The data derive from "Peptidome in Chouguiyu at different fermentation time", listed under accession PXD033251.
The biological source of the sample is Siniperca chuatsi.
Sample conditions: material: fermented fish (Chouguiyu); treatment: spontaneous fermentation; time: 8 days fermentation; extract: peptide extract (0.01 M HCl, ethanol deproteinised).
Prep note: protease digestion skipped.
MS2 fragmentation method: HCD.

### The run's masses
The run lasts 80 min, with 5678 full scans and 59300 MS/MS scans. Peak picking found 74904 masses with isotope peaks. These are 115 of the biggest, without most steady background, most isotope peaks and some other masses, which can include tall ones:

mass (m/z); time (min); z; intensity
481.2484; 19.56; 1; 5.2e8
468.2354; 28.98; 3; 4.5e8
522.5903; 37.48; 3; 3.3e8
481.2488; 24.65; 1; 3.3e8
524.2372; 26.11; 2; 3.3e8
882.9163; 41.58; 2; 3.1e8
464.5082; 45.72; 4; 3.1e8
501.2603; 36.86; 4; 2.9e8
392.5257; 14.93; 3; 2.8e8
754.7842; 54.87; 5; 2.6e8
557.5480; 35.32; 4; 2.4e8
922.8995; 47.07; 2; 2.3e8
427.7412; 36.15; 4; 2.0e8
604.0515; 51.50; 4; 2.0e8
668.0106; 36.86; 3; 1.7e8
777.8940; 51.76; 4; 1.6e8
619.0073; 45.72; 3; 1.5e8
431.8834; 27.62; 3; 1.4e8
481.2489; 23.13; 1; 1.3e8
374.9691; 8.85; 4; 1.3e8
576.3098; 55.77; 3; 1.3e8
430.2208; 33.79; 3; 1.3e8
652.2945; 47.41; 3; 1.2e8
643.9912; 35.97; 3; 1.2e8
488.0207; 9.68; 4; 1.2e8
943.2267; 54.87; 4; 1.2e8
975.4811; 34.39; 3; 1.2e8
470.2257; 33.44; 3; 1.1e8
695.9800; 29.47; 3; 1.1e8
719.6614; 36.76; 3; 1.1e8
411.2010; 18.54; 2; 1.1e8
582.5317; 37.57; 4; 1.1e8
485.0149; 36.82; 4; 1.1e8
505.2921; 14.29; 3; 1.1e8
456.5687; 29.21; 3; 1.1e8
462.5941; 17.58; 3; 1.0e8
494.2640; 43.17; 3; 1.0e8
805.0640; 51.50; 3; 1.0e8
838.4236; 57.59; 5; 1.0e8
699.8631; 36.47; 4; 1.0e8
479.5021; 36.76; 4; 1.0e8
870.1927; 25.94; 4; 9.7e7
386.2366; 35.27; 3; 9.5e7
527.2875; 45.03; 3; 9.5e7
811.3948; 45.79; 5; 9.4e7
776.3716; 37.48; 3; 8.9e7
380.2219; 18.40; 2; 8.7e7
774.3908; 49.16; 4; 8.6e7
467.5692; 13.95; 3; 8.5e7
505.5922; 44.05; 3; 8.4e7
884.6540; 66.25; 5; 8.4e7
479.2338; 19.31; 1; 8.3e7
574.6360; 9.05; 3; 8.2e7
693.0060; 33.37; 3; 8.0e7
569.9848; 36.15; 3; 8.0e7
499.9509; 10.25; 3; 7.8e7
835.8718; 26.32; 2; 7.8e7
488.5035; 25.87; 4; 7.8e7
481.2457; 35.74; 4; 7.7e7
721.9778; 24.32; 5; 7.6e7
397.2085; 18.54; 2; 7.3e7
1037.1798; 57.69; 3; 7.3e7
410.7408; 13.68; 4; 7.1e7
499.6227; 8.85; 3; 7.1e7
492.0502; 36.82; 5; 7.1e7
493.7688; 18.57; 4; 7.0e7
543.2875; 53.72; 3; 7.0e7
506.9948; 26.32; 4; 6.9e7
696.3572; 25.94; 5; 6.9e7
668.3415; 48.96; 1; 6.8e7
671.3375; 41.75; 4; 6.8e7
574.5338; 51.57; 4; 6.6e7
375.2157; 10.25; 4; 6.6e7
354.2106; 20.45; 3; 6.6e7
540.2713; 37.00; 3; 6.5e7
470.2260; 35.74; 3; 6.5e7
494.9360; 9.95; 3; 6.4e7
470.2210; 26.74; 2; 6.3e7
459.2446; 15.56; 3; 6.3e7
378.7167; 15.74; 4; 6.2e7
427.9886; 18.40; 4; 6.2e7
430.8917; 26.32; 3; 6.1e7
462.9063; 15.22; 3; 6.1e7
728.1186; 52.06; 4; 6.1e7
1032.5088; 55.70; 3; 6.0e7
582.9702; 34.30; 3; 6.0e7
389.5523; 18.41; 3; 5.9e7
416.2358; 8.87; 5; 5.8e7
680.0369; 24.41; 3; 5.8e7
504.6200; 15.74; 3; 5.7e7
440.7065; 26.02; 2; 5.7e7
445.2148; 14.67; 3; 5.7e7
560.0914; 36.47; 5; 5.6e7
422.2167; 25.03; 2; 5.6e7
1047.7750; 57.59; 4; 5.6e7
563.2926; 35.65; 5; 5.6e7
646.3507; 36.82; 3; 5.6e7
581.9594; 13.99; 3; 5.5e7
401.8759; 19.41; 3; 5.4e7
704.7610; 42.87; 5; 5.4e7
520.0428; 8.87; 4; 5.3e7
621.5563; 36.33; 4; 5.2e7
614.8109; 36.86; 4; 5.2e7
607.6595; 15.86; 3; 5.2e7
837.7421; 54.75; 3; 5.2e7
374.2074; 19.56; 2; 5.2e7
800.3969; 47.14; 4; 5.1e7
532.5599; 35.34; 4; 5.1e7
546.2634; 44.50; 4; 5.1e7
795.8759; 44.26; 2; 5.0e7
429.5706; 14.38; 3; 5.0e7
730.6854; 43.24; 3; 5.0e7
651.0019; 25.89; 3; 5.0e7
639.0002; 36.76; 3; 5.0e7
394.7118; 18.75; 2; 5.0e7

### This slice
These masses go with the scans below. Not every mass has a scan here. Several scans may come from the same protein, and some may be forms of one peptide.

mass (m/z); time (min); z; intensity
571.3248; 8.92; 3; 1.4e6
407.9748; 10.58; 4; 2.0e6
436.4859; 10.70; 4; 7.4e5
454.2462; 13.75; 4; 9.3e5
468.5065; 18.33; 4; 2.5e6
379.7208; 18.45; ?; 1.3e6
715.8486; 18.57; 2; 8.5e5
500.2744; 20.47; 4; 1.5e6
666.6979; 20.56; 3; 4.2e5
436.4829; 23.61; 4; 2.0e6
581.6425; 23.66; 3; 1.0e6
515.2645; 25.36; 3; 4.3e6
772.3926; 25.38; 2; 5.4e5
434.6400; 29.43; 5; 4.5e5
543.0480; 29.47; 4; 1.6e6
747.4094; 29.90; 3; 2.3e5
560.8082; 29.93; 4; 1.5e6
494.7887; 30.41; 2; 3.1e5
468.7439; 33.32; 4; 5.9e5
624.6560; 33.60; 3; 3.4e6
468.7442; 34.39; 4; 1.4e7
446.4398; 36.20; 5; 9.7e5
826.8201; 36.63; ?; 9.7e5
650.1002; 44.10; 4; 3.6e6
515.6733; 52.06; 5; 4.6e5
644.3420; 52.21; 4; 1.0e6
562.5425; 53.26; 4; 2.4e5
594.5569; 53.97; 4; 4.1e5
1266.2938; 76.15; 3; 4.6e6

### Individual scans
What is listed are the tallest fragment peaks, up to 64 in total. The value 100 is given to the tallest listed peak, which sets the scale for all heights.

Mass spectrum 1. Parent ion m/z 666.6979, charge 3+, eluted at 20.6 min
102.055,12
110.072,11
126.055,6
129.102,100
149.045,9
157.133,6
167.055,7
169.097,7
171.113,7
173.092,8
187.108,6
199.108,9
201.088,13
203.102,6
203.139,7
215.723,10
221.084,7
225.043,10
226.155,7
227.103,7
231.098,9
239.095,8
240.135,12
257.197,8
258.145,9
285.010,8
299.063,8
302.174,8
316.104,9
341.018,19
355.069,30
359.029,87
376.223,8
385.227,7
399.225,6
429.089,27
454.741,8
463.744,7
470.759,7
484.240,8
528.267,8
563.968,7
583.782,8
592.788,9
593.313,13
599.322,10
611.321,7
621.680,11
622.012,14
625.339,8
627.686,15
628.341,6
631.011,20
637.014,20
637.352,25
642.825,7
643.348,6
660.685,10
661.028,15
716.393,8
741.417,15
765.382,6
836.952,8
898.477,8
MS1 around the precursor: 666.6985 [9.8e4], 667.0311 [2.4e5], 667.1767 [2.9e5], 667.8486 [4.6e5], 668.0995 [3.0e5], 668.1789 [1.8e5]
Suggested sequence: EFKRHVEEEVKAKNALA (90%)
Protein: Fast skeletal muscle myosin heavy chain isoform 3 (G0YU50, Siniperca chuatsi)
Ion assignments: a1 = 102.055, imm H = 110.072, y2 = 203.139, b6(2+) = 399.225, b7-H2O(2+) = 454.741, b7(2+) = 463.744, b8(2+) = 528.267, b9-H2O(2+) = 583.782, b9(2+) = 592.788, prec-NH3(3+) = 661.028, b15(2+) = 898.477

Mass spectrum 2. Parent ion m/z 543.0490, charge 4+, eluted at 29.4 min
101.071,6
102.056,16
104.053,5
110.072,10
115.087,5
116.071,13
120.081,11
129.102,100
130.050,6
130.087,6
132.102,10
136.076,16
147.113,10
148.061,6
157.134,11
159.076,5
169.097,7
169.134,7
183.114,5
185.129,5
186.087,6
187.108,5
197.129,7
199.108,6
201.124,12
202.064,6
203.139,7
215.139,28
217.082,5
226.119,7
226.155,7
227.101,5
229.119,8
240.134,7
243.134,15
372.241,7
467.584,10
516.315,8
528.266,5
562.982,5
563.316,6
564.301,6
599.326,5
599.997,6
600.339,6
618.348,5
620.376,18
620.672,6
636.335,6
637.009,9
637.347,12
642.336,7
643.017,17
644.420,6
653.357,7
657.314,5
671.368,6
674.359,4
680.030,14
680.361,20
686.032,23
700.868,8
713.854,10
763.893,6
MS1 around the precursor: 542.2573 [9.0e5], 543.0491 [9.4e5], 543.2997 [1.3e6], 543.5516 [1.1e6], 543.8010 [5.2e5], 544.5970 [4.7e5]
Suggested sequence: IEEFKRHVEEEVKAKNAL (90%)
Protein: Fast skeletal muscle myosin heavy chain isoform 3 (G0YU50, Siniperca chuatsi)
Ion assignments: imm E = 102.056, imm H = 110.072, imm F = 120.081, y1 = 132.102, y2-H2O = 185.129, y2 = 203.139, a2 = 215.139, b2 = 243.134, y7(2+) = 372.241, y5 = 516.315, y15(3+) = 599.997, y16(3+) = 643.017, y6 = 644.420, b17(3+) = 680.030, b17(3+) 13C = 680.361, y17(3+) = 686.032, b11(2+) = 713.854

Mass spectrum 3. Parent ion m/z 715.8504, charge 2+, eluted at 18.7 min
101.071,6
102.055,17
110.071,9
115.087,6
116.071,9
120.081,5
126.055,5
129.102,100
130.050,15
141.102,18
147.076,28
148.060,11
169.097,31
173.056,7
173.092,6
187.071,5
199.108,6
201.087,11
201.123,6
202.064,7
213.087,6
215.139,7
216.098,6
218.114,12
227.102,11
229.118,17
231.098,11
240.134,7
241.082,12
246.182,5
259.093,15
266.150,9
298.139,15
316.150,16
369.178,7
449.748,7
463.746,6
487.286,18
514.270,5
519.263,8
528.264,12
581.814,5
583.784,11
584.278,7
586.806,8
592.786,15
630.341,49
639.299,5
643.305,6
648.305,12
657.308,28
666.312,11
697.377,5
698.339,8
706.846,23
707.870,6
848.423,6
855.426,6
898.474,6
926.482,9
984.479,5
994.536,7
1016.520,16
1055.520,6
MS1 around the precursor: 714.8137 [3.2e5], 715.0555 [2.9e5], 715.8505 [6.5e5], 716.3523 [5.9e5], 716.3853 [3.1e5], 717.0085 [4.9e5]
Suggested sequence: EEFKRHVEEEV (85%)
Protein: Fast skeletal muscle myosin heavy chain isoform 3 (G0YU50, Siniperca chuatsi)
Ion assignments: a1 = 102.055, imm H = 110.071, imm F = 120.081, y2-H2O = 229.118, a2 = 231.098, b2-H2O = 241.082, b2 = 259.093, b7(2+) = 463.746, b8-H2O(2+) = 519.263, b8(2+) = 528.264, b9-H2O(2+) = 583.784, b9-NH3(2+) = 584.278, y9(2+) = 586.806, b9(2+) = 592.786, b10-H2O(2+) = 648.305, b10(2+) = 657.308, prec-H2O(2+) = 706.846, b7 = 926.482, b8 = 1055.520

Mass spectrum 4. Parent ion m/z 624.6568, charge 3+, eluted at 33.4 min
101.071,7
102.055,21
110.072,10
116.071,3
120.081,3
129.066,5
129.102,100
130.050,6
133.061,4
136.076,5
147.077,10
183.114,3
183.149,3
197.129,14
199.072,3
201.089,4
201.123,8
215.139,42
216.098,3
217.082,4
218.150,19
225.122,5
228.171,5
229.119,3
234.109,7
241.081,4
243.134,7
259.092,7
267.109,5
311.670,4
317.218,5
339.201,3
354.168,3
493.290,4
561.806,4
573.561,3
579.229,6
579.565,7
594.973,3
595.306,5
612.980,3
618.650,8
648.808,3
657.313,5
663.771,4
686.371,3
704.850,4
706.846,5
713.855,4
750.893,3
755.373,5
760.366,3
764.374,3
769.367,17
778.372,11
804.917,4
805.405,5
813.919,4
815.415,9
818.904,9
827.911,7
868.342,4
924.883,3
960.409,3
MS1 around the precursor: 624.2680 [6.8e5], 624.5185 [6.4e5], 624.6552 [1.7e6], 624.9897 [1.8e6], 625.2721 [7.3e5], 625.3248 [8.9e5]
Suggested sequence: EEFKRHVEEEVKAKN (90%)
Protein: Fast skeletal muscle myosin heavy chain isoform 3 (G0YU50, Siniperca chuatsi)
Ion assignments: a1 = 102.055, imm H = 110.072, imm F = 120.081, y1 = 133.061, b2-H2O = 241.081, b2 = 259.092, prec-H2O(3+) = 618.650, b10-NH3(2+) = 648.808, b10(2+) = 657.313, b11(2+) = 706.846

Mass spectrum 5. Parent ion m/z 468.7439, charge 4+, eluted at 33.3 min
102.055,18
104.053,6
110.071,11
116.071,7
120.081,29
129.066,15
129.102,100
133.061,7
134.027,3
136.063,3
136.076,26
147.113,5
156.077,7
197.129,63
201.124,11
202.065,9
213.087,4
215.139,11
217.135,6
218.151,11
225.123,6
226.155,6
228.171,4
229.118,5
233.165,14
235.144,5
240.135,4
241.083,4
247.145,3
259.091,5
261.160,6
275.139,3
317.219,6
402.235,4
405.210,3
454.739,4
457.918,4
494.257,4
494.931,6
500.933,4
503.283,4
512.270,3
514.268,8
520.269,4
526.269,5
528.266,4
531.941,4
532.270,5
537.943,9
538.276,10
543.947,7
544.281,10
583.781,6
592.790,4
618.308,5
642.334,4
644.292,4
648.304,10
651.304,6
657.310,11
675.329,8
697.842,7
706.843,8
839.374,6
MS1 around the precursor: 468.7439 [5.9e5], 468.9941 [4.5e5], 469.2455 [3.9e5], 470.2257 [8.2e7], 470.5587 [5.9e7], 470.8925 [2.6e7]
Same neutral mass as scan 4, in a different charge state and at about the same time. Shared peaks include scan 4's b2, b10(2+), b11(2+) and y1.
Suggested sequence: EEFKRHVEEEVKAKN (90%)
Protein: Fast skeletal muscle myosin heavy chain isoform 3 (G0YU50, Siniperca chuatsi)
Ion assignments: a1 = 102.055, imm H = 110.071, imm F = 120.081, y1 = 133.061, b2-H2O = 241.083, b2 = 259.091, y2 = 261.160, b6-H2O(2+) = 405.210, b7-H2O(2+) = 454.739, b12(3+) = 514.268, b8(2+) = 528.266, b13(3+) = 537.943, b13(3+) 13C = 538.276, b9-H2O(2+) = 583.781, b9(2+) = 592.790, b10-H2O(2+) = 648.304, b10(2+) = 657.310, b11-H2O(2+) = 697.842, b11(2+) = 706.843

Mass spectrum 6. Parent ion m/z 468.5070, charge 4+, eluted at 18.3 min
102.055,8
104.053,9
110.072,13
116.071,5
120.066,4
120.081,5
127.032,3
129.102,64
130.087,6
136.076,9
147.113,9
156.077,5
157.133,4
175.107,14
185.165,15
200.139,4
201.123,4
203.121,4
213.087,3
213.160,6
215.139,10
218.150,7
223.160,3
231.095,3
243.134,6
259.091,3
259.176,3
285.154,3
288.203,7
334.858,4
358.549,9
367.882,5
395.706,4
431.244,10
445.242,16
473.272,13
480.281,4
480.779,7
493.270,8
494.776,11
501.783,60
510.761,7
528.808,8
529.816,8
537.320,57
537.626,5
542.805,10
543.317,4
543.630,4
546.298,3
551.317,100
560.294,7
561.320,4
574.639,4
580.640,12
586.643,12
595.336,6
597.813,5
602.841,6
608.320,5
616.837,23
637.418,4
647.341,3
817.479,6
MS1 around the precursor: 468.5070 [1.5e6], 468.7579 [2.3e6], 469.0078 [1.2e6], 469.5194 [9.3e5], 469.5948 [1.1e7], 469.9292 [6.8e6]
Against scan 2, the neutral mass is about 298.17 Da lighter. The peaks in common include scan 2's b2. Shifted by that mass, divided by the ion's charge: that scan's y5 to 218.150 (y2 here), y7(2+) to 223.160 (y4(2+) here), y16(3+) to 543.630 (y13(3+) here), y17(3+) to 586.643 (y14(3+) here).
Suggested sequence: IEEFKRHVEEEVKAK (90%)
Protein: Fast skeletal muscle myosin heavy chain isoform 3 (G0YU50, Siniperca chuatsi)
Ion assignments: imm E = 102.055, imm H = 110.072, imm F = 120.081, y1-H2O = 129.102, y1-NH3 = 130.087, y1 = 147.113, y2-H2O = 200.139, y2-NH3 = 201.123, a2 = 215.139, y2 = 218.150, y4(2+) = 223.160, b2 = 243.134, y13(3+) = 543.630, y14(3+) = 586.643, b5 = 647.341

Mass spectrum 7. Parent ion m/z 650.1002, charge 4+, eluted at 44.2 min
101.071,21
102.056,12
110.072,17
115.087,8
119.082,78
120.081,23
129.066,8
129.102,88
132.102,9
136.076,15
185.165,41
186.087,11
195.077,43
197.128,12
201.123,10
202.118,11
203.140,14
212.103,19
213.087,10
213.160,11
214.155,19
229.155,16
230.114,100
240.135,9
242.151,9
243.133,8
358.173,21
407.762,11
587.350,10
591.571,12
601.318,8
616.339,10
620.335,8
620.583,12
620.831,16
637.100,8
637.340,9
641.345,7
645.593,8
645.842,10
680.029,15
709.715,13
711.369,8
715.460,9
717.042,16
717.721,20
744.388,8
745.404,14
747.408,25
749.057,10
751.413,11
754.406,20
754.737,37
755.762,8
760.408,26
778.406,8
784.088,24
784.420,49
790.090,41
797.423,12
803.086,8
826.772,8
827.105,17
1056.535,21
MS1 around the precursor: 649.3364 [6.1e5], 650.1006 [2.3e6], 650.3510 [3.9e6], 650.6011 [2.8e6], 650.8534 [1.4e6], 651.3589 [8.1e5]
Suggested sequence: TQQIEEFKRHVEEEVKAKNALA (90%)
Protein: Fast skeletal muscle myosin heavy chain isoform 3 (G0YU50, Siniperca chuatsi)
Ion assignments: imm Q = 101.071, imm E = 102.056, imm H = 110.072, imm F = 120.081, a2 = 202.118, y2 = 203.140, b2-H2O = 212.103, b2-NH3 = 213.087, b2 = 230.114, b3 = 358.173, y8(2+) = 407.762, y6 = 587.350, y11(2+) = 601.318, prec-H2O(4+) = 645.593, prec-NH3(4+) = 645.842, y18(3+) = 709.715, y19(3+) = 747.408, y20(3+) = 790.090

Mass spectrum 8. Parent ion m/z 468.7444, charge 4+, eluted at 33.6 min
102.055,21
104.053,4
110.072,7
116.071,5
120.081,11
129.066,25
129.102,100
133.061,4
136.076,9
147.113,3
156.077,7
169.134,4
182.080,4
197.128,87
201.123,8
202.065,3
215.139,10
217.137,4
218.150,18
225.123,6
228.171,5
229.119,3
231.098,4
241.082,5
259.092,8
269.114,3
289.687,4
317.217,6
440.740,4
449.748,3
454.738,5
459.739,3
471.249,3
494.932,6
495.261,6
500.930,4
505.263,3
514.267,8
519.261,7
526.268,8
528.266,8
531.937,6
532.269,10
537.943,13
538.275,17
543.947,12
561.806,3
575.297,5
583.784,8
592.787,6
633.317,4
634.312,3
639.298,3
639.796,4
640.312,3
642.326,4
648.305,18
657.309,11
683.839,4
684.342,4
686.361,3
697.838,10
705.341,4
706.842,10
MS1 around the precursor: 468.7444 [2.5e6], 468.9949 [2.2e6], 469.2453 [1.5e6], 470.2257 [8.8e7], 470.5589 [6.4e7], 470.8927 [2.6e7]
The same neutral mass as scan 4, in a different charge state and at about the same time. Shared peaks include that scan's b2, b10(2+), b11(2+) and y1.
Suggested sequence: EEFKRHVEEEVKAKN (90%)
Protein: Fast skeletal muscle myosin heavy chain isoform 3 (G0YU50, Siniperca chuatsi)
Ion assignments: a1 = 102.055, imm H = 110.072, imm F = 120.081, y1 = 133.061, a2 = 231.098, b2-H2O = 241.082, b2 = 259.092, b7-H2O(2+) = 454.738, b12(3+) = 514.267, b8-H2O(2+) = 519.261, b8(2+) = 528.266, b13(3+) = 537.943, b13(3+) 13C = 538.275, b9-H2O(2+) = 583.784, b9(2+) = 592.787, b10-H2O(2+) = 648.305, b10(2+) = 657.309, b11-H2O(2+) = 697.838, b11(2+) = 706.842

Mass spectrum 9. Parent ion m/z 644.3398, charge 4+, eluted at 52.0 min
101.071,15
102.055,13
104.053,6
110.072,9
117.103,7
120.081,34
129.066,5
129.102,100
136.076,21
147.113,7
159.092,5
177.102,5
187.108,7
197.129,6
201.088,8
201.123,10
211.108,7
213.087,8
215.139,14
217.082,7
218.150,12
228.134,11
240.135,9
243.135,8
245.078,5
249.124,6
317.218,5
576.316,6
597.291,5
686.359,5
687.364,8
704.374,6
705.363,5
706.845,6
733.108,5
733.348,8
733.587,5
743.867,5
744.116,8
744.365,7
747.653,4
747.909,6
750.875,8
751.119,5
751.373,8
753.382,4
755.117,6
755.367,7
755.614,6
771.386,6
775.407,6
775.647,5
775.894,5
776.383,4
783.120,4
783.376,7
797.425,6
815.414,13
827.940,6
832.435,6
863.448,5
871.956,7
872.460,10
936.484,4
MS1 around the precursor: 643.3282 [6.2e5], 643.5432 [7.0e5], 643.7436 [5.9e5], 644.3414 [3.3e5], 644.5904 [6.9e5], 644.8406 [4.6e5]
Suggested sequence: KQAFTQQIEEFKRHVEEEVKA (90%)
Protein: Fast skeletal muscle myosin heavy chain isoform 3 (G0YU50, Siniperca chuatsi)
Ion assignments: imm Q = 101.071, imm E = 102.055, imm H = 110.072, b2-H2O(2+) = 120.081, y2-NH3 = 201.123, y2 = 218.150, b2-NH3 = 240.135, y3 = 317.218, b5 = 576.316, b6 = 704.374, b18(3+) = 753.382, y13(2+) = 815.414, b7 = 832.435, y14-NH3(2+) = 863.448, y14(2+) = 871.956, y14(2+) 13C = 872.460

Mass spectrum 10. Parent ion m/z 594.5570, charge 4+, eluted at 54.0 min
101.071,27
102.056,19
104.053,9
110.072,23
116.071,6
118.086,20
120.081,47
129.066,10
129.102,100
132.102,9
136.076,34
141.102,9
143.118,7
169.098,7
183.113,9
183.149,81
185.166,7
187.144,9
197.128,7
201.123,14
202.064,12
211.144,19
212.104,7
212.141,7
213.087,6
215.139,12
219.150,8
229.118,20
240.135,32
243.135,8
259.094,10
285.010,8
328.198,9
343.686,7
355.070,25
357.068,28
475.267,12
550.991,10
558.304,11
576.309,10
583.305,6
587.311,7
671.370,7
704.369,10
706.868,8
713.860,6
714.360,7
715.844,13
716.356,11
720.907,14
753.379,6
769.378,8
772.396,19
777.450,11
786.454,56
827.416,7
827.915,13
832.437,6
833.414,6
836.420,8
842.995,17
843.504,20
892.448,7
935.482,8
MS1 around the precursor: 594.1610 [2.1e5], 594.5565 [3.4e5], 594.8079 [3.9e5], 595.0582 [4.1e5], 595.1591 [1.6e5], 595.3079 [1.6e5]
Relative to scan 9, this peptide measures about 199.13 Da lighter. Recurring here: scan 9's b5, b6, b7 and b18(3+). Moved by the same mass, divided by the ion's charge: scan 9's y3 to 118.086 (y1 here), y13(2+) to 715.844 (y11(2+) here), y14(2+) to 772.396 (y12(2+) here).
Suggested sequence: KQAFTQQIEEFKRHVEEEV (90%)
Protein: Fast skeletal muscle myosin heavy chain isoform 3 (G0YU50, Siniperca chuatsi)
Ion assignments: imm Q = 101.071, imm E = 102.056, imm H = 110.072, y1 = 118.086, b2-H2O(2+) = 120.081, y2-H2O = 229.118, b2-NH3 = 240.135, b3 = 328.198, b6-H2O(2+) = 343.686, b4 = 475.267, b5-H2O = 558.304, b5 = 576.309, b6 = 704.369, y11(2+) = 715.844, b18(3+) = 753.379, y12(2+) = 772.396, y13-H2O(2+) = 827.416, y13-NH3(2+) = 827.915, b7 = 832.437, y13(2+) = 836.420

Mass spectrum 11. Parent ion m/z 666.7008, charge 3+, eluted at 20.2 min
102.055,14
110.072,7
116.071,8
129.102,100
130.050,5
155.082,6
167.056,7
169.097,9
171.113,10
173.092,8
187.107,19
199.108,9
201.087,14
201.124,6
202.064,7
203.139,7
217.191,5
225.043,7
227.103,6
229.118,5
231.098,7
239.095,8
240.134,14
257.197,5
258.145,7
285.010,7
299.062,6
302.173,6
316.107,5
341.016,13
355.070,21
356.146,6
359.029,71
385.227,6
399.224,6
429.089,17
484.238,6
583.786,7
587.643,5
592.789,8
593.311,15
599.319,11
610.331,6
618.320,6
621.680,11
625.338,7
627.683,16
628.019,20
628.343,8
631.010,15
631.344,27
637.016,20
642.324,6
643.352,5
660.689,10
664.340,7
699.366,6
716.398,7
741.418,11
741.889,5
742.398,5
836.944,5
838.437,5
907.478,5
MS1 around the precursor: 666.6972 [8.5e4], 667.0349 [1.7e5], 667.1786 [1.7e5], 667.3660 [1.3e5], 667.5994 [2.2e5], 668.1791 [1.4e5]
The same precursor as scan 1 and at about the same time. Shared peaks include that scan's b6(2+), b9(2+) and y2.
Suggested sequence: EFKRHVEEEVKAKNALA (90%)
Protein: Fast skeletal muscle myosin heavy chain isoform 3 (G0YU50, Siniperca chuatsi)
Ion assignments: a1 = 102.055, imm H = 110.072, y2 = 203.139, b6(2+) = 399.224, b9-H2O(2+) = 583.786, b9(2+) = 592.789, b10(2+) = 642.324, prec-H2O(3+) = 660.689, b12(2+) = 741.889

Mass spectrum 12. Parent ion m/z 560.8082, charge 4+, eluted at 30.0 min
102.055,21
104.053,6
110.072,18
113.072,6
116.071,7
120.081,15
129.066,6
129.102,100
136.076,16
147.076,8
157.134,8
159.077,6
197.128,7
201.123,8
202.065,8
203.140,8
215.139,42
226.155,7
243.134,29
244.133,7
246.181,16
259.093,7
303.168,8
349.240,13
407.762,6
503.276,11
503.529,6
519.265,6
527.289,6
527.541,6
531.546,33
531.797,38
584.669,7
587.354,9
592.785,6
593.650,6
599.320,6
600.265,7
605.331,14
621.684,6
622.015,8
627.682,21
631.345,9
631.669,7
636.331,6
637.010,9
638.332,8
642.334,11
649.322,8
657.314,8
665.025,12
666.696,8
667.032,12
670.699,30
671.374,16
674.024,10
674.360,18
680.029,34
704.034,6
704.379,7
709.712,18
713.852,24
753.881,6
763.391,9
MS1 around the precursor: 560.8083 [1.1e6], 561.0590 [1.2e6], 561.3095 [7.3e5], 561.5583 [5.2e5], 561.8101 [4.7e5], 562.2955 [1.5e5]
Against scan 2, the neutral mass is about 71.04 Da heavier. The peaks in common include scan 2's b2, b11(2+) and b17(3+). Moved by the same mass, divided by the ion's charge: that scan's y1 to 203.140 (y2 here), y5 to 587.354 (y6 here), y7(2+) to 407.762 (y8(2+) here), y16(3+) to 666.696 (y17(3+) here), y17(3+) to 709.712 (y18(3+) here).
Suggested sequence: IEEFKRHVEEEVKAKNALA (90%)
Protein: Fast skeletal muscle myosin heavy chain isoform 3 (G0YU50, Siniperca chuatsi)
Ion assignments: imm E = 102.055, imm H = 110.072, imm F = 120.081, y2 = 203.140, a2 = 215.139, b2 = 243.134, y8(2+) = 407.762, y6 = 587.354, b10(2+) = 649.322, y17(3+) = 666.696, y17(3+) 13C = 667.032, b17(3+) = 680.029, y18(3+) = 709.712, b11(2+) = 713.852, b12(2+) = 763.391

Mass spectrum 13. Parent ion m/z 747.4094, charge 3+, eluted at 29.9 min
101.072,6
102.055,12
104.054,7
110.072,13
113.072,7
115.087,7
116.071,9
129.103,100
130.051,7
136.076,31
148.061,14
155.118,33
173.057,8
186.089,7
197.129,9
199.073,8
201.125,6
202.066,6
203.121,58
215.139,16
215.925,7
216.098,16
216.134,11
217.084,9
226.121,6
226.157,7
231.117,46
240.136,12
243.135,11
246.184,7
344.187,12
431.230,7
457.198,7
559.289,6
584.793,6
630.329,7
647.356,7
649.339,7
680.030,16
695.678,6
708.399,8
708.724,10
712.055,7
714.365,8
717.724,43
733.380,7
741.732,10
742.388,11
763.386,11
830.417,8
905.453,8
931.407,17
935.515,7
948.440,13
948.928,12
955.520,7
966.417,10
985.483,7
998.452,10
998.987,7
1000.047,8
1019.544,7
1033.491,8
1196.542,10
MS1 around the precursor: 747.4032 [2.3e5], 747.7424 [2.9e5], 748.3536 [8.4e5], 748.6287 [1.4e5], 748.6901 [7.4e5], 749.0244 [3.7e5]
Suggested sequence: IEEFKRHVEEEVKAKNALA (60%)
Protein: Fast skeletal muscle myosin heavy chain isoform 3 (G0YU50, Siniperca chuatsi), if the peptide is right
Ion assignments: imm E = 102.055, imm H = 110.072, a2 = 215.139, b2 = 243.135, a3 = 344.187, b10(2+) = 649.339, prec-NH3(3+) = 741.732, b12(2+) = 763.386, b17(2+) = 1019.544

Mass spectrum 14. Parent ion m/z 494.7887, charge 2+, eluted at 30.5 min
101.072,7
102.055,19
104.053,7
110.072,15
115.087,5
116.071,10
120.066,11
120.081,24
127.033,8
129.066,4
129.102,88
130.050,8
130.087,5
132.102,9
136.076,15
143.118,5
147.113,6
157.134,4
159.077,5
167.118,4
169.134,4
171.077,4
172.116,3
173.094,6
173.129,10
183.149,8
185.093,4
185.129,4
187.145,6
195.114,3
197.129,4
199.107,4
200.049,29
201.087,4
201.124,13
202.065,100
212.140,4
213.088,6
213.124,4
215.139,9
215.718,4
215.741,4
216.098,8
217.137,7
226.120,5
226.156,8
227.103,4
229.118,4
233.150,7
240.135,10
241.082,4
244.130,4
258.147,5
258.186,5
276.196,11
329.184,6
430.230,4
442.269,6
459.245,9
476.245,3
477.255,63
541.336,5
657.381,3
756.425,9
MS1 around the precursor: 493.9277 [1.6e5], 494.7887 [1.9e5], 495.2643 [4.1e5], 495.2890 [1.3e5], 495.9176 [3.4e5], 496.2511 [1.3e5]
Suggested sequence: KEALVSQLT (90%)
Protein: Fast skeletal muscle myosin heavy chain isoform 3 (G0YU50, Siniperca chuatsi)
Ion assignments: imm Q = 101.072, y1-H2O = 102.055, y1 = 120.066, b4-NH3(2+) = 213.124, y2-H2O = 215.139, y2 = 233.150, b2-H2O = 240.135, b2 = 258.147, b3 = 329.184, y4-H2O = 430.230, b4 = 442.269, b5 = 541.336, b7 = 756.425

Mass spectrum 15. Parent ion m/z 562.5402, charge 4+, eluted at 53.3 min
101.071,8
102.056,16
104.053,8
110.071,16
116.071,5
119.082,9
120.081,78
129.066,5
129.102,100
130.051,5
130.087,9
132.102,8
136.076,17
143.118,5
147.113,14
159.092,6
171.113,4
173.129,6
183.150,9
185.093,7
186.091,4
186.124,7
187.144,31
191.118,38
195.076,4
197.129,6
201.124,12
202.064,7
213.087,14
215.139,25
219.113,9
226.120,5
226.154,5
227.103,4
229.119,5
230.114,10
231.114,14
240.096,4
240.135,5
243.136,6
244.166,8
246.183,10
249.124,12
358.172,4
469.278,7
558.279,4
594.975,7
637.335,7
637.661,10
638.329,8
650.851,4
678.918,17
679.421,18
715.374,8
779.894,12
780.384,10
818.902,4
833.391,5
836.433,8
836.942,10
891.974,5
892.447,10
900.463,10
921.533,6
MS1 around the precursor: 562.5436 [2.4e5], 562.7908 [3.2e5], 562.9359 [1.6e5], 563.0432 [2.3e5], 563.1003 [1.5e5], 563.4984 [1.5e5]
Suggested sequence: AFTQQIEEFKRHVEEEVK (90%)
Protein: Fast skeletal muscle myosin heavy chain isoform 3 (G0YU50, Siniperca chuatsi)
Ion assignments: imm Q = 101.071, imm E = 102.056, imm H = 110.071, imm F = 120.081, y1-H2O = 129.102, y1-NH3 = 130.087, y1 = 147.113, a2 = 191.118, b2 = 219.113, y2 = 246.183, internal TQQ = 358.172, prec-NH3(4+) = 558.279, y10(2+) = 650.851, y11(2+) = 715.374, y12(2+) = 779.894, y13(2+) = 836.433, y13(2+) 13C = 836.942, y14(2+) = 900.463

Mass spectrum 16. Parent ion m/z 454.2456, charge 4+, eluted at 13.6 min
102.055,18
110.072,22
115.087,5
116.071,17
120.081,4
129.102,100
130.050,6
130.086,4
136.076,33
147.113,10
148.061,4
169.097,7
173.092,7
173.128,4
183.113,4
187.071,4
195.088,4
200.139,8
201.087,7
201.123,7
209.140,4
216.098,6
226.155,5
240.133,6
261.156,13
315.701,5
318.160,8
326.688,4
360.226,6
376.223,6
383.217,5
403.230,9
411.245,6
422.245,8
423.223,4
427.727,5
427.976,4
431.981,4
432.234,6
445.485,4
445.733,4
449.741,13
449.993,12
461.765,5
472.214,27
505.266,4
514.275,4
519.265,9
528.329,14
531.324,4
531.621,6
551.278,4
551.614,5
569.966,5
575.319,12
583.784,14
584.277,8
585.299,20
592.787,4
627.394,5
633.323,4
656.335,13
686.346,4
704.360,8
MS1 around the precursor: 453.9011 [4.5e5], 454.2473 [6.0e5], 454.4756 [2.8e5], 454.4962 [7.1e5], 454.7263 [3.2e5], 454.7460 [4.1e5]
Suggested sequence: EFKRHVEEEVKAKNA (60%)
Protein: Fast skeletal muscle myosin heavy chain isoform 3 (G0YU50, Siniperca chuatsi), if the peptide is right
Ion assignments: a1 = 102.055, imm H = 110.072, imm F = 120.081, y2-NH3 = 187.071, y6(2+) = 315.701, y4 = 403.230, prec-H2O(4+) = 449.741, prec-NH3(4+) = 449.993, b8-H2O(2+) = 519.265, y5 = 531.324, b9-H2O(2+) = 583.784, b9-NH3(2+) = 584.277, b9(2+) = 592.787, b10-H2O(2+) = 633.323
Further peaks fit a co-eluting peptide: ERADIAESQVNK, 3+, precursor 453.90. Ions: y1 = 147.113, y2 = 261.156, y3 = 360.226, b4 = 472.214, b5 = 585.299, b6 = 656.335, y6 = 704.360

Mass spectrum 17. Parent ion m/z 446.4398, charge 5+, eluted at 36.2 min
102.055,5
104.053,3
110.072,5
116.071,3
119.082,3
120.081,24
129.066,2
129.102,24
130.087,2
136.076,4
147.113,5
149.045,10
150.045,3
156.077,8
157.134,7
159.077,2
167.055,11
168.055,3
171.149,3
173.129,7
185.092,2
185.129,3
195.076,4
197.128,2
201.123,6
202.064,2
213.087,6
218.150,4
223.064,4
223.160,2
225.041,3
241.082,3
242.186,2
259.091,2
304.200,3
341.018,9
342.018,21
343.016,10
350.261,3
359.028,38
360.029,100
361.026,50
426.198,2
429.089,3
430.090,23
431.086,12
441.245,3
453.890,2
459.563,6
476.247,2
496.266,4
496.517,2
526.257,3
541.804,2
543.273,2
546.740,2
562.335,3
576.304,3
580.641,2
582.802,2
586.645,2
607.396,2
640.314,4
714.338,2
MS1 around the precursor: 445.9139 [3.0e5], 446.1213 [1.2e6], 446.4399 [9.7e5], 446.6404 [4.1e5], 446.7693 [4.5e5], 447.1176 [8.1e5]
Relative to scan 6, this peptide measures about 357.16 Da heavier. Shared peaks include that scan's y1, y2, y4(2+) and y14(3+).
Suggested sequence: TQQIEEFKRHVEEEVKAK (60%)
Protein: Fast skeletal muscle myosin heavy chain isoform 3 (G0YU50, Siniperca chuatsi), if the peptide is right
Ion assignments: imm E = 102.055, imm H = 110.072, imm F = 120.081, y1-H2O = 129.102, y1-NH3 = 130.087, y1 = 147.113, y2-NH3 = 201.123, b2-NH3 = 213.087, y2 = 218.150, y4(2+) = 223.160, y14(3+) = 586.645

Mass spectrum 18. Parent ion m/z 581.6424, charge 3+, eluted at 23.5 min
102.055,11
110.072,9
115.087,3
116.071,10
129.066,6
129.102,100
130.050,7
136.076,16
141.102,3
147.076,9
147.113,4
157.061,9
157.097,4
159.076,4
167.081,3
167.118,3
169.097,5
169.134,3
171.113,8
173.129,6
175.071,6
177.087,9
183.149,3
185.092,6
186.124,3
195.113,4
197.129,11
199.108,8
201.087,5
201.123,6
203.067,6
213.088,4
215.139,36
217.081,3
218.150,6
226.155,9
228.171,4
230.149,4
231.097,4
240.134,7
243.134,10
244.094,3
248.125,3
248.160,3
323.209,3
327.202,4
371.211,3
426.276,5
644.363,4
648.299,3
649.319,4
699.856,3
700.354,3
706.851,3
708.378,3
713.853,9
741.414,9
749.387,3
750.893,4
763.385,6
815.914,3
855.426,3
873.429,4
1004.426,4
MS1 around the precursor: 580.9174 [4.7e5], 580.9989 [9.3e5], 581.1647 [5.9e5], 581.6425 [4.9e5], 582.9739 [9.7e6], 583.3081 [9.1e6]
Compared with scan 12, the neutral mass is about 497.30 Da lighter. Recurring here: scan 12's b2, b11(2+) and b12(2+).
Suggested sequence: IEEFKRHVEEEVKA (90%)
Protein: Fast skeletal muscle myosin heavy chain isoform 3 (G0YU50, Siniperca chuatsi)
Ion assignments: imm E = 102.055, imm H = 110.072, y2-NH3 = 201.123, a2 = 215.139, y2 = 218.150, b2 = 243.134, b11(2+) = 713.853, y12(2+) = 750.893, b12(2+) = 763.385

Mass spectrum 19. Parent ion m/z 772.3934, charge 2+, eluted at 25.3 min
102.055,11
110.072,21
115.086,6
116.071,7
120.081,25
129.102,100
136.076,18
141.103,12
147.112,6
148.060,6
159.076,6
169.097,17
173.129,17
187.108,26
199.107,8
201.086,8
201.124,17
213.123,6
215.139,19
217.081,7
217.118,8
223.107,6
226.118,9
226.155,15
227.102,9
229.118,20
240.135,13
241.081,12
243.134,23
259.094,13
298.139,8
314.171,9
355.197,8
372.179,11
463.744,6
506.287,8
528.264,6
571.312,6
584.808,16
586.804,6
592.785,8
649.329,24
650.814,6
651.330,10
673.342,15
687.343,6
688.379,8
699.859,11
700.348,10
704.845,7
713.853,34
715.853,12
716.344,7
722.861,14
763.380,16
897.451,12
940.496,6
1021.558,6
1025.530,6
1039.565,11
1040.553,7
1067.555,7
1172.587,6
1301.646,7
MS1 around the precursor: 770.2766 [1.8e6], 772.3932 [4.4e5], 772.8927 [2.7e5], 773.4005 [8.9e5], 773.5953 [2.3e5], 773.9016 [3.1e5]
Against scan 3, this peptide measures about 113.09 Da heavier. Recurring here: scan 3's y9(2+). Moved by the same mass, divided by the ion's charge: scan 3's b2 to 372.179 (b3 here), b7 to 1039.565 (b8 here), b8(2+) to 584.808 (b9(2+) here), b9(2+) to 649.329 (b10(2+) here), b10(2+) to 713.853 (b11(2+) here).
Suggested sequence: IEEFKRHVEEEV (99%)
Protein: Fast skeletal muscle myosin heavy chain isoform 3 (G0YU50, Siniperca chuatsi)
Ion assignments: imm E = 102.055, imm H = 110.072, imm F = 120.081, a2 = 215.139, y2-H2O = 229.118, b2 = 243.134, b3 = 372.179, b9(2+) = 584.808, y9(2+) = 586.804, b10(2+) = 649.329, y10(2+) = 651.330, b11-H2O(2+) = 704.845, b11(2+) = 713.853, y11(2+) = 715.853, prec-H2O(2+) = 763.380, y7 = 897.451, b7 = 940.496, b8-H2O = 1021.558, y8 = 1025.530, b8 = 1039.565, y9 = 1172.587, y10 = 1301.646

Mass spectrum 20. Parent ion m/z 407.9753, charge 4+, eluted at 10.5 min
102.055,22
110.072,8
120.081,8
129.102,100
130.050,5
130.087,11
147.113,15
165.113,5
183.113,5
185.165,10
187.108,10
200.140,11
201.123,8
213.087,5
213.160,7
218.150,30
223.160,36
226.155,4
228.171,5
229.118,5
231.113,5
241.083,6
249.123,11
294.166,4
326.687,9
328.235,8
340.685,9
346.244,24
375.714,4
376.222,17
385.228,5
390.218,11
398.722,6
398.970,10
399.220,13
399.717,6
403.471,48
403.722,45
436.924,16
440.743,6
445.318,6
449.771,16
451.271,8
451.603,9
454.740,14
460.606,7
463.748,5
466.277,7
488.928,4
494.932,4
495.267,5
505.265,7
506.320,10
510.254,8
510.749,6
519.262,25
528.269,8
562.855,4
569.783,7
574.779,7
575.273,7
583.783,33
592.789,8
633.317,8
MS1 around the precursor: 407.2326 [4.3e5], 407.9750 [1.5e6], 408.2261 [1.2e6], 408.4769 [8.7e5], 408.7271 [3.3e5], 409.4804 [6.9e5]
Against scan 6, the neutral mass is about 242.13 Da lighter. Shared peaks include that scan's y1, y2 and y4(2+).
Suggested sequence: EFKRHVEEEVKAK (99%)
Protein: Fast skeletal muscle myosin heavy chain isoform 3 (G0YU50, Siniperca chuatsi)
Ion assignments: a1 = 102.055, imm H = 110.072, imm F = 120.081, y1-H2O = 129.102, y1-NH3 = 130.087, y1 = 147.113, y3-NH3(2+) = 165.113, y2-H2O = 200.140, y2-NH3 = 201.123, y2 = 218.150, y4(2+) = 223.160, internal VK = 228.171, internal VE = 229.118, a2 = 249.123, internal RH = 294.166, y3-H2O = 328.235, b5-H2O(2+) = 340.685, y3 = 346.244, y12(4+) = 375.714, b6-H2O(2+) = 390.218, b6(2+) = 399.220, prec-H2O(4+) = 403.471, prec-NH3(4+) = 403.722, y4 = 445.318, b7-H2O(2+) = 454.740, b7(2+) = 463.748, b12(3+) = 494.932, b12(3+) 13C = 495.267, b8-H2O(2+) = 519.262, b8(2+) = 528.269, b9-H2O(2+) = 583.783, b9(2+) = 592.789, b10-H2O(2+) = 633.317

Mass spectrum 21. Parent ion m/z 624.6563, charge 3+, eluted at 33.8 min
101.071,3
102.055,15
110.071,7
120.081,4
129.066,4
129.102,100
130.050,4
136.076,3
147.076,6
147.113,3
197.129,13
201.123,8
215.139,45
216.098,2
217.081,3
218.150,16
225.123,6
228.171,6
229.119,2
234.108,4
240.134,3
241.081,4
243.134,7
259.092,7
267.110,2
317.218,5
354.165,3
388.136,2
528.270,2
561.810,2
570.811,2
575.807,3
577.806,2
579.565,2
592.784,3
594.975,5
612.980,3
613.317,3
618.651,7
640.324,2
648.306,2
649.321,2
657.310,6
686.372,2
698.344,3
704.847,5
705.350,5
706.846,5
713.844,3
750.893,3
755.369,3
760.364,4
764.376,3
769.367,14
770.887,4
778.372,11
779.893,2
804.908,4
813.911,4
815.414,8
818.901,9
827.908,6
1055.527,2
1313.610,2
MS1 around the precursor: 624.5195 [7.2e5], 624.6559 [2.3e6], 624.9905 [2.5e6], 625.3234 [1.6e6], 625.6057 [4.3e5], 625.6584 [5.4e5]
Same neutral mass as scan 5, in a different charge state and at about the same time. The peaks in common include scan 5's b2, b8(2+), b9(2+), b10(2+) and b11(2+).
Suggested sequence: EEFKRHVEEEVKAKN (90%)
Protein: Fast skeletal muscle myosin heavy chain isoform 3 (G0YU50, Siniperca chuatsi)
Ion assignments: a1 = 102.055, imm H = 110.071, imm F = 120.081, b2-H2O = 241.081, b2 = 259.092, b8(2+) = 528.270, b9(2+) = 592.784, prec-H2O(3+) = 618.651, b10-H2O(2+) = 648.306, b10(2+) = 657.310, b11(2+) = 706.846, b12(2+) = 770.887, b8 = 1055.527, b10 = 1313.610

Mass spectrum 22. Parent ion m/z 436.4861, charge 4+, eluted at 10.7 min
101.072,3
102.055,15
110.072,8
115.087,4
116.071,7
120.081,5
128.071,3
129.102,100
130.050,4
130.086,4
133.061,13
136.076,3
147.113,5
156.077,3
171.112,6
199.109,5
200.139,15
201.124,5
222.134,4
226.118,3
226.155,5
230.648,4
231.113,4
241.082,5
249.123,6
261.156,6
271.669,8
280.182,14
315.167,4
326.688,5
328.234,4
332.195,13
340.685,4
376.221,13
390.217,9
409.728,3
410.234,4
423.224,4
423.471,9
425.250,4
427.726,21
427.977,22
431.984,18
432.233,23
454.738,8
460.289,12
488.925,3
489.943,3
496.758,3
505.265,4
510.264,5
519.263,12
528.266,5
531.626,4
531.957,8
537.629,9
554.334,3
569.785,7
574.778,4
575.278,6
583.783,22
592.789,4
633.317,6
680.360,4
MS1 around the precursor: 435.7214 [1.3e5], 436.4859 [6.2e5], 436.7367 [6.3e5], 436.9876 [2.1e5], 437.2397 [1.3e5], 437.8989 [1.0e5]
Compared with scan 20, the neutral mass is about 114.04 Da heavier. Recurring here: that scan's b8(2+) and b9(2+). Shifted by that mass, divided by the ion's charge: scan 20's y1 to 261.156 (y2 here), y2 to 332.195 (y3 here), y3 to 460.289 (y4 here), y4(2+) to 280.182 (y5(2+) here).
Suggested sequence: EFKRHVEEEVKAKN (90%)
Protein: Fast skeletal muscle myosin heavy chain isoform 3 (G0YU50, Siniperca chuatsi)
Ion assignments: a1 = 102.055, imm H = 110.072, imm F = 120.081, y1 = 133.061, internal KA = 200.139, y4-NH3(2+) = 222.134, y4(2+) = 230.648, a2 = 249.123, y2 = 261.156, y5-NH3(2+) = 271.669, y5(2+) = 280.182, y3-NH3 = 315.167, internal KAK = 328.234, y3 = 332.195, b5-H2O(2+) = 340.685, b6-H2O(2+) = 390.217, prec-H2O(4+) = 431.984, prec-NH3(4+) = 432.233, b7-H2O(2+) = 454.738, y4 = 460.289, b8-H2O(2+) = 519.263, b8(2+) = 528.266, b13(3+) = 537.629, b9-H2O(2+) = 583.783, b9(2+) = 592.789, b10-H2O(2+) = 633.317, b5-H2O = 680.360

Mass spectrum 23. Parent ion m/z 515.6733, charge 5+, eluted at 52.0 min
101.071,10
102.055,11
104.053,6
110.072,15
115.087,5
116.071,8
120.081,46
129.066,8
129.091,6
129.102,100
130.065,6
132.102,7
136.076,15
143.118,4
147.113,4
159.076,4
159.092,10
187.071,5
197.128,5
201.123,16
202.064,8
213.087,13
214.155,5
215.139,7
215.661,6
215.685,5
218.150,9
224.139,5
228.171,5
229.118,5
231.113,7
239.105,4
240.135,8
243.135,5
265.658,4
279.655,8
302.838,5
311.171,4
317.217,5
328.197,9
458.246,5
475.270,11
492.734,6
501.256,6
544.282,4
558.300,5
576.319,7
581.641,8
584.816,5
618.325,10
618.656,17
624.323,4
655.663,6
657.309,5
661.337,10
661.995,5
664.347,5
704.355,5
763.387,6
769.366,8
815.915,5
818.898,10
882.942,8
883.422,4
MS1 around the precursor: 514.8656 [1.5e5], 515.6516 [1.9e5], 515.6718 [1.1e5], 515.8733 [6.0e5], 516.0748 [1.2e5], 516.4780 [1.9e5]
Same neutral mass as scan 9, in a different charge state and at about the same time. Recurring here: scan 9's b5, y2 and y3.
Suggested sequence: KQAFTQQIEEFKRHVEEEVKA (90%)
Protein: Fast skeletal muscle myosin heavy chain isoform 3 (G0YU50, Siniperca chuatsi)
Ion assignments: imm Q = 101.071, imm E = 102.055, imm H = 110.072, b2-H2O(2+) = 120.081, y2-NH3 = 201.123, y2 = 218.150, b2-NH3 = 240.135, b5-H2O(2+) = 279.655, b3-NH3 = 311.171, y3 = 317.217, b3 = 328.197, b4-NH3 = 458.246, b4 = 475.270, b5-H2O = 558.300, b5 = 576.319, y14(3+) = 581.641, b15(3+) = 624.323, y6 = 704.355

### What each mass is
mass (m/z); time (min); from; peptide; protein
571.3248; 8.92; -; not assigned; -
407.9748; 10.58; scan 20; EFKRHVEEEVKAK; Fast skeletal muscle myosin heavy chain isoform 3 (G0YU50)
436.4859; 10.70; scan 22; EFKRHVEEEVKAKN; Fast skeletal muscle myosin heavy chain isoform 3 (G0YU50)
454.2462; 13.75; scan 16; EFKRHVEEEVKAKNA (uncertain); Fast skeletal muscle myosin heavy chain isoform 3 (G0YU50), if the peptide is right
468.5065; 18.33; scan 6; IEEFKRHVEEEVKAK; Fast skeletal muscle myosin heavy chain isoform 3 (G0YU50)
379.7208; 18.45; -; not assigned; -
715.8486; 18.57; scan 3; EEFKRHVEEEV; Fast skeletal muscle myosin heavy chain isoform 3 (G0YU50)
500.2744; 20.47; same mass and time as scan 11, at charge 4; EFKRHVEEEVKAKNALA; Fast skeletal muscle myosin heavy chain isoform 3 (G0YU50)
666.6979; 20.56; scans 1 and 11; EFKRHVEEEVKAKNALA; Fast skeletal muscle myosin heavy chain isoform 3 (G0YU50)
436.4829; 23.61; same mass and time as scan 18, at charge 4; IEEFKRHVEEEVKA; Fast skeletal muscle myosin heavy chain isoform 3 (G0YU50)
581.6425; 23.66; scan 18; IEEFKRHVEEEVKA; Fast skeletal muscle myosin heavy chain isoform 3 (G0YU50)
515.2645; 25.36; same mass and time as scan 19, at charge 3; IEEFKRHVEEEV; Fast skeletal muscle myosin heavy chain isoform 3 (G0YU50)
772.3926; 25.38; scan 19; IEEFKRHVEEEV; Fast skeletal muscle myosin heavy chain isoform 3 (G0YU50)
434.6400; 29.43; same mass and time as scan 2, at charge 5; IEEFKRHVEEEVKAKNAL; Fast skeletal muscle myosin heavy chain isoform 3 (G0YU50)
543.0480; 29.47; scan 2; IEEFKRHVEEEVKAKNAL; Fast skeletal muscle myosin heavy chain isoform 3 (G0YU50)
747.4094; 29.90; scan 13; IEEFKRHVEEEVKAKNALA (uncertain); Fast skeletal muscle myosin heavy chain isoform 3 (G0YU50), if the peptide is right
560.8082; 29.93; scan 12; IEEFKRHVEEEVKAKNALA; Fast skeletal muscle myosin heavy chain isoform 3 (G0YU50)
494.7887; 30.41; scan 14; KEALVSQLT; Fast skeletal muscle myosin heavy chain isoform 3 (G0YU50)
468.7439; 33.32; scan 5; EEFKRHVEEEVKAKN; Fast skeletal muscle myosin heavy chain isoform 3 (G0YU50)
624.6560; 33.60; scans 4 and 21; EEFKRHVEEEVKAKN; Fast skeletal muscle myosin heavy chain isoform 3 (G0YU50)
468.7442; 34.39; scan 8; EEFKRHVEEEVKAKN; Fast skeletal muscle myosin heavy chain isoform 3 (G0YU50)
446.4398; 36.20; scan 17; TQQIEEFKRHVEEEVKAK (uncertain); Fast skeletal muscle myosin heavy chain isoform 3 (G0YU50), if the peptide is right
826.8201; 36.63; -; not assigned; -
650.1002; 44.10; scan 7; TQQIEEFKRHVEEEVKAKNALA; Fast skeletal muscle myosin heavy chain isoform 3 (G0YU50)
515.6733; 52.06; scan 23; KQAFTQQIEEFKRHVEEEVKA; Fast skeletal muscle myosin heavy chain isoform 3 (G0YU50)
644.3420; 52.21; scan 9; KQAFTQQIEEFKRHVEEEVKA; Fast skeletal muscle myosin heavy chain isoform 3 (G0YU50)
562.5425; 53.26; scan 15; AFTQQIEEFKRHVEEEVK; Fast skeletal muscle myosin heavy chain isoform 3 (G0YU50)
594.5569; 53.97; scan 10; KQAFTQQIEEFKRHVEEEV; Fast skeletal muscle myosin heavy chain isoform 3 (G0YU50)
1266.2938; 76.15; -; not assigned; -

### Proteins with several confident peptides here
- Scans 1, 2, 3, 4, 5, 6, 7, 8, 9, 10, 11, 12, 14, 15, 18, 19, 20, 21, 22 and 23: 15 peptides of Fast skeletal muscle myosin heavy chain isoform 3 (G0YU50, Siniperca chuatsi). These scans cover residues 1297-1305 and 1308-1333 of its 1937 residues. Scans 13, 16 and 17 may belong here too.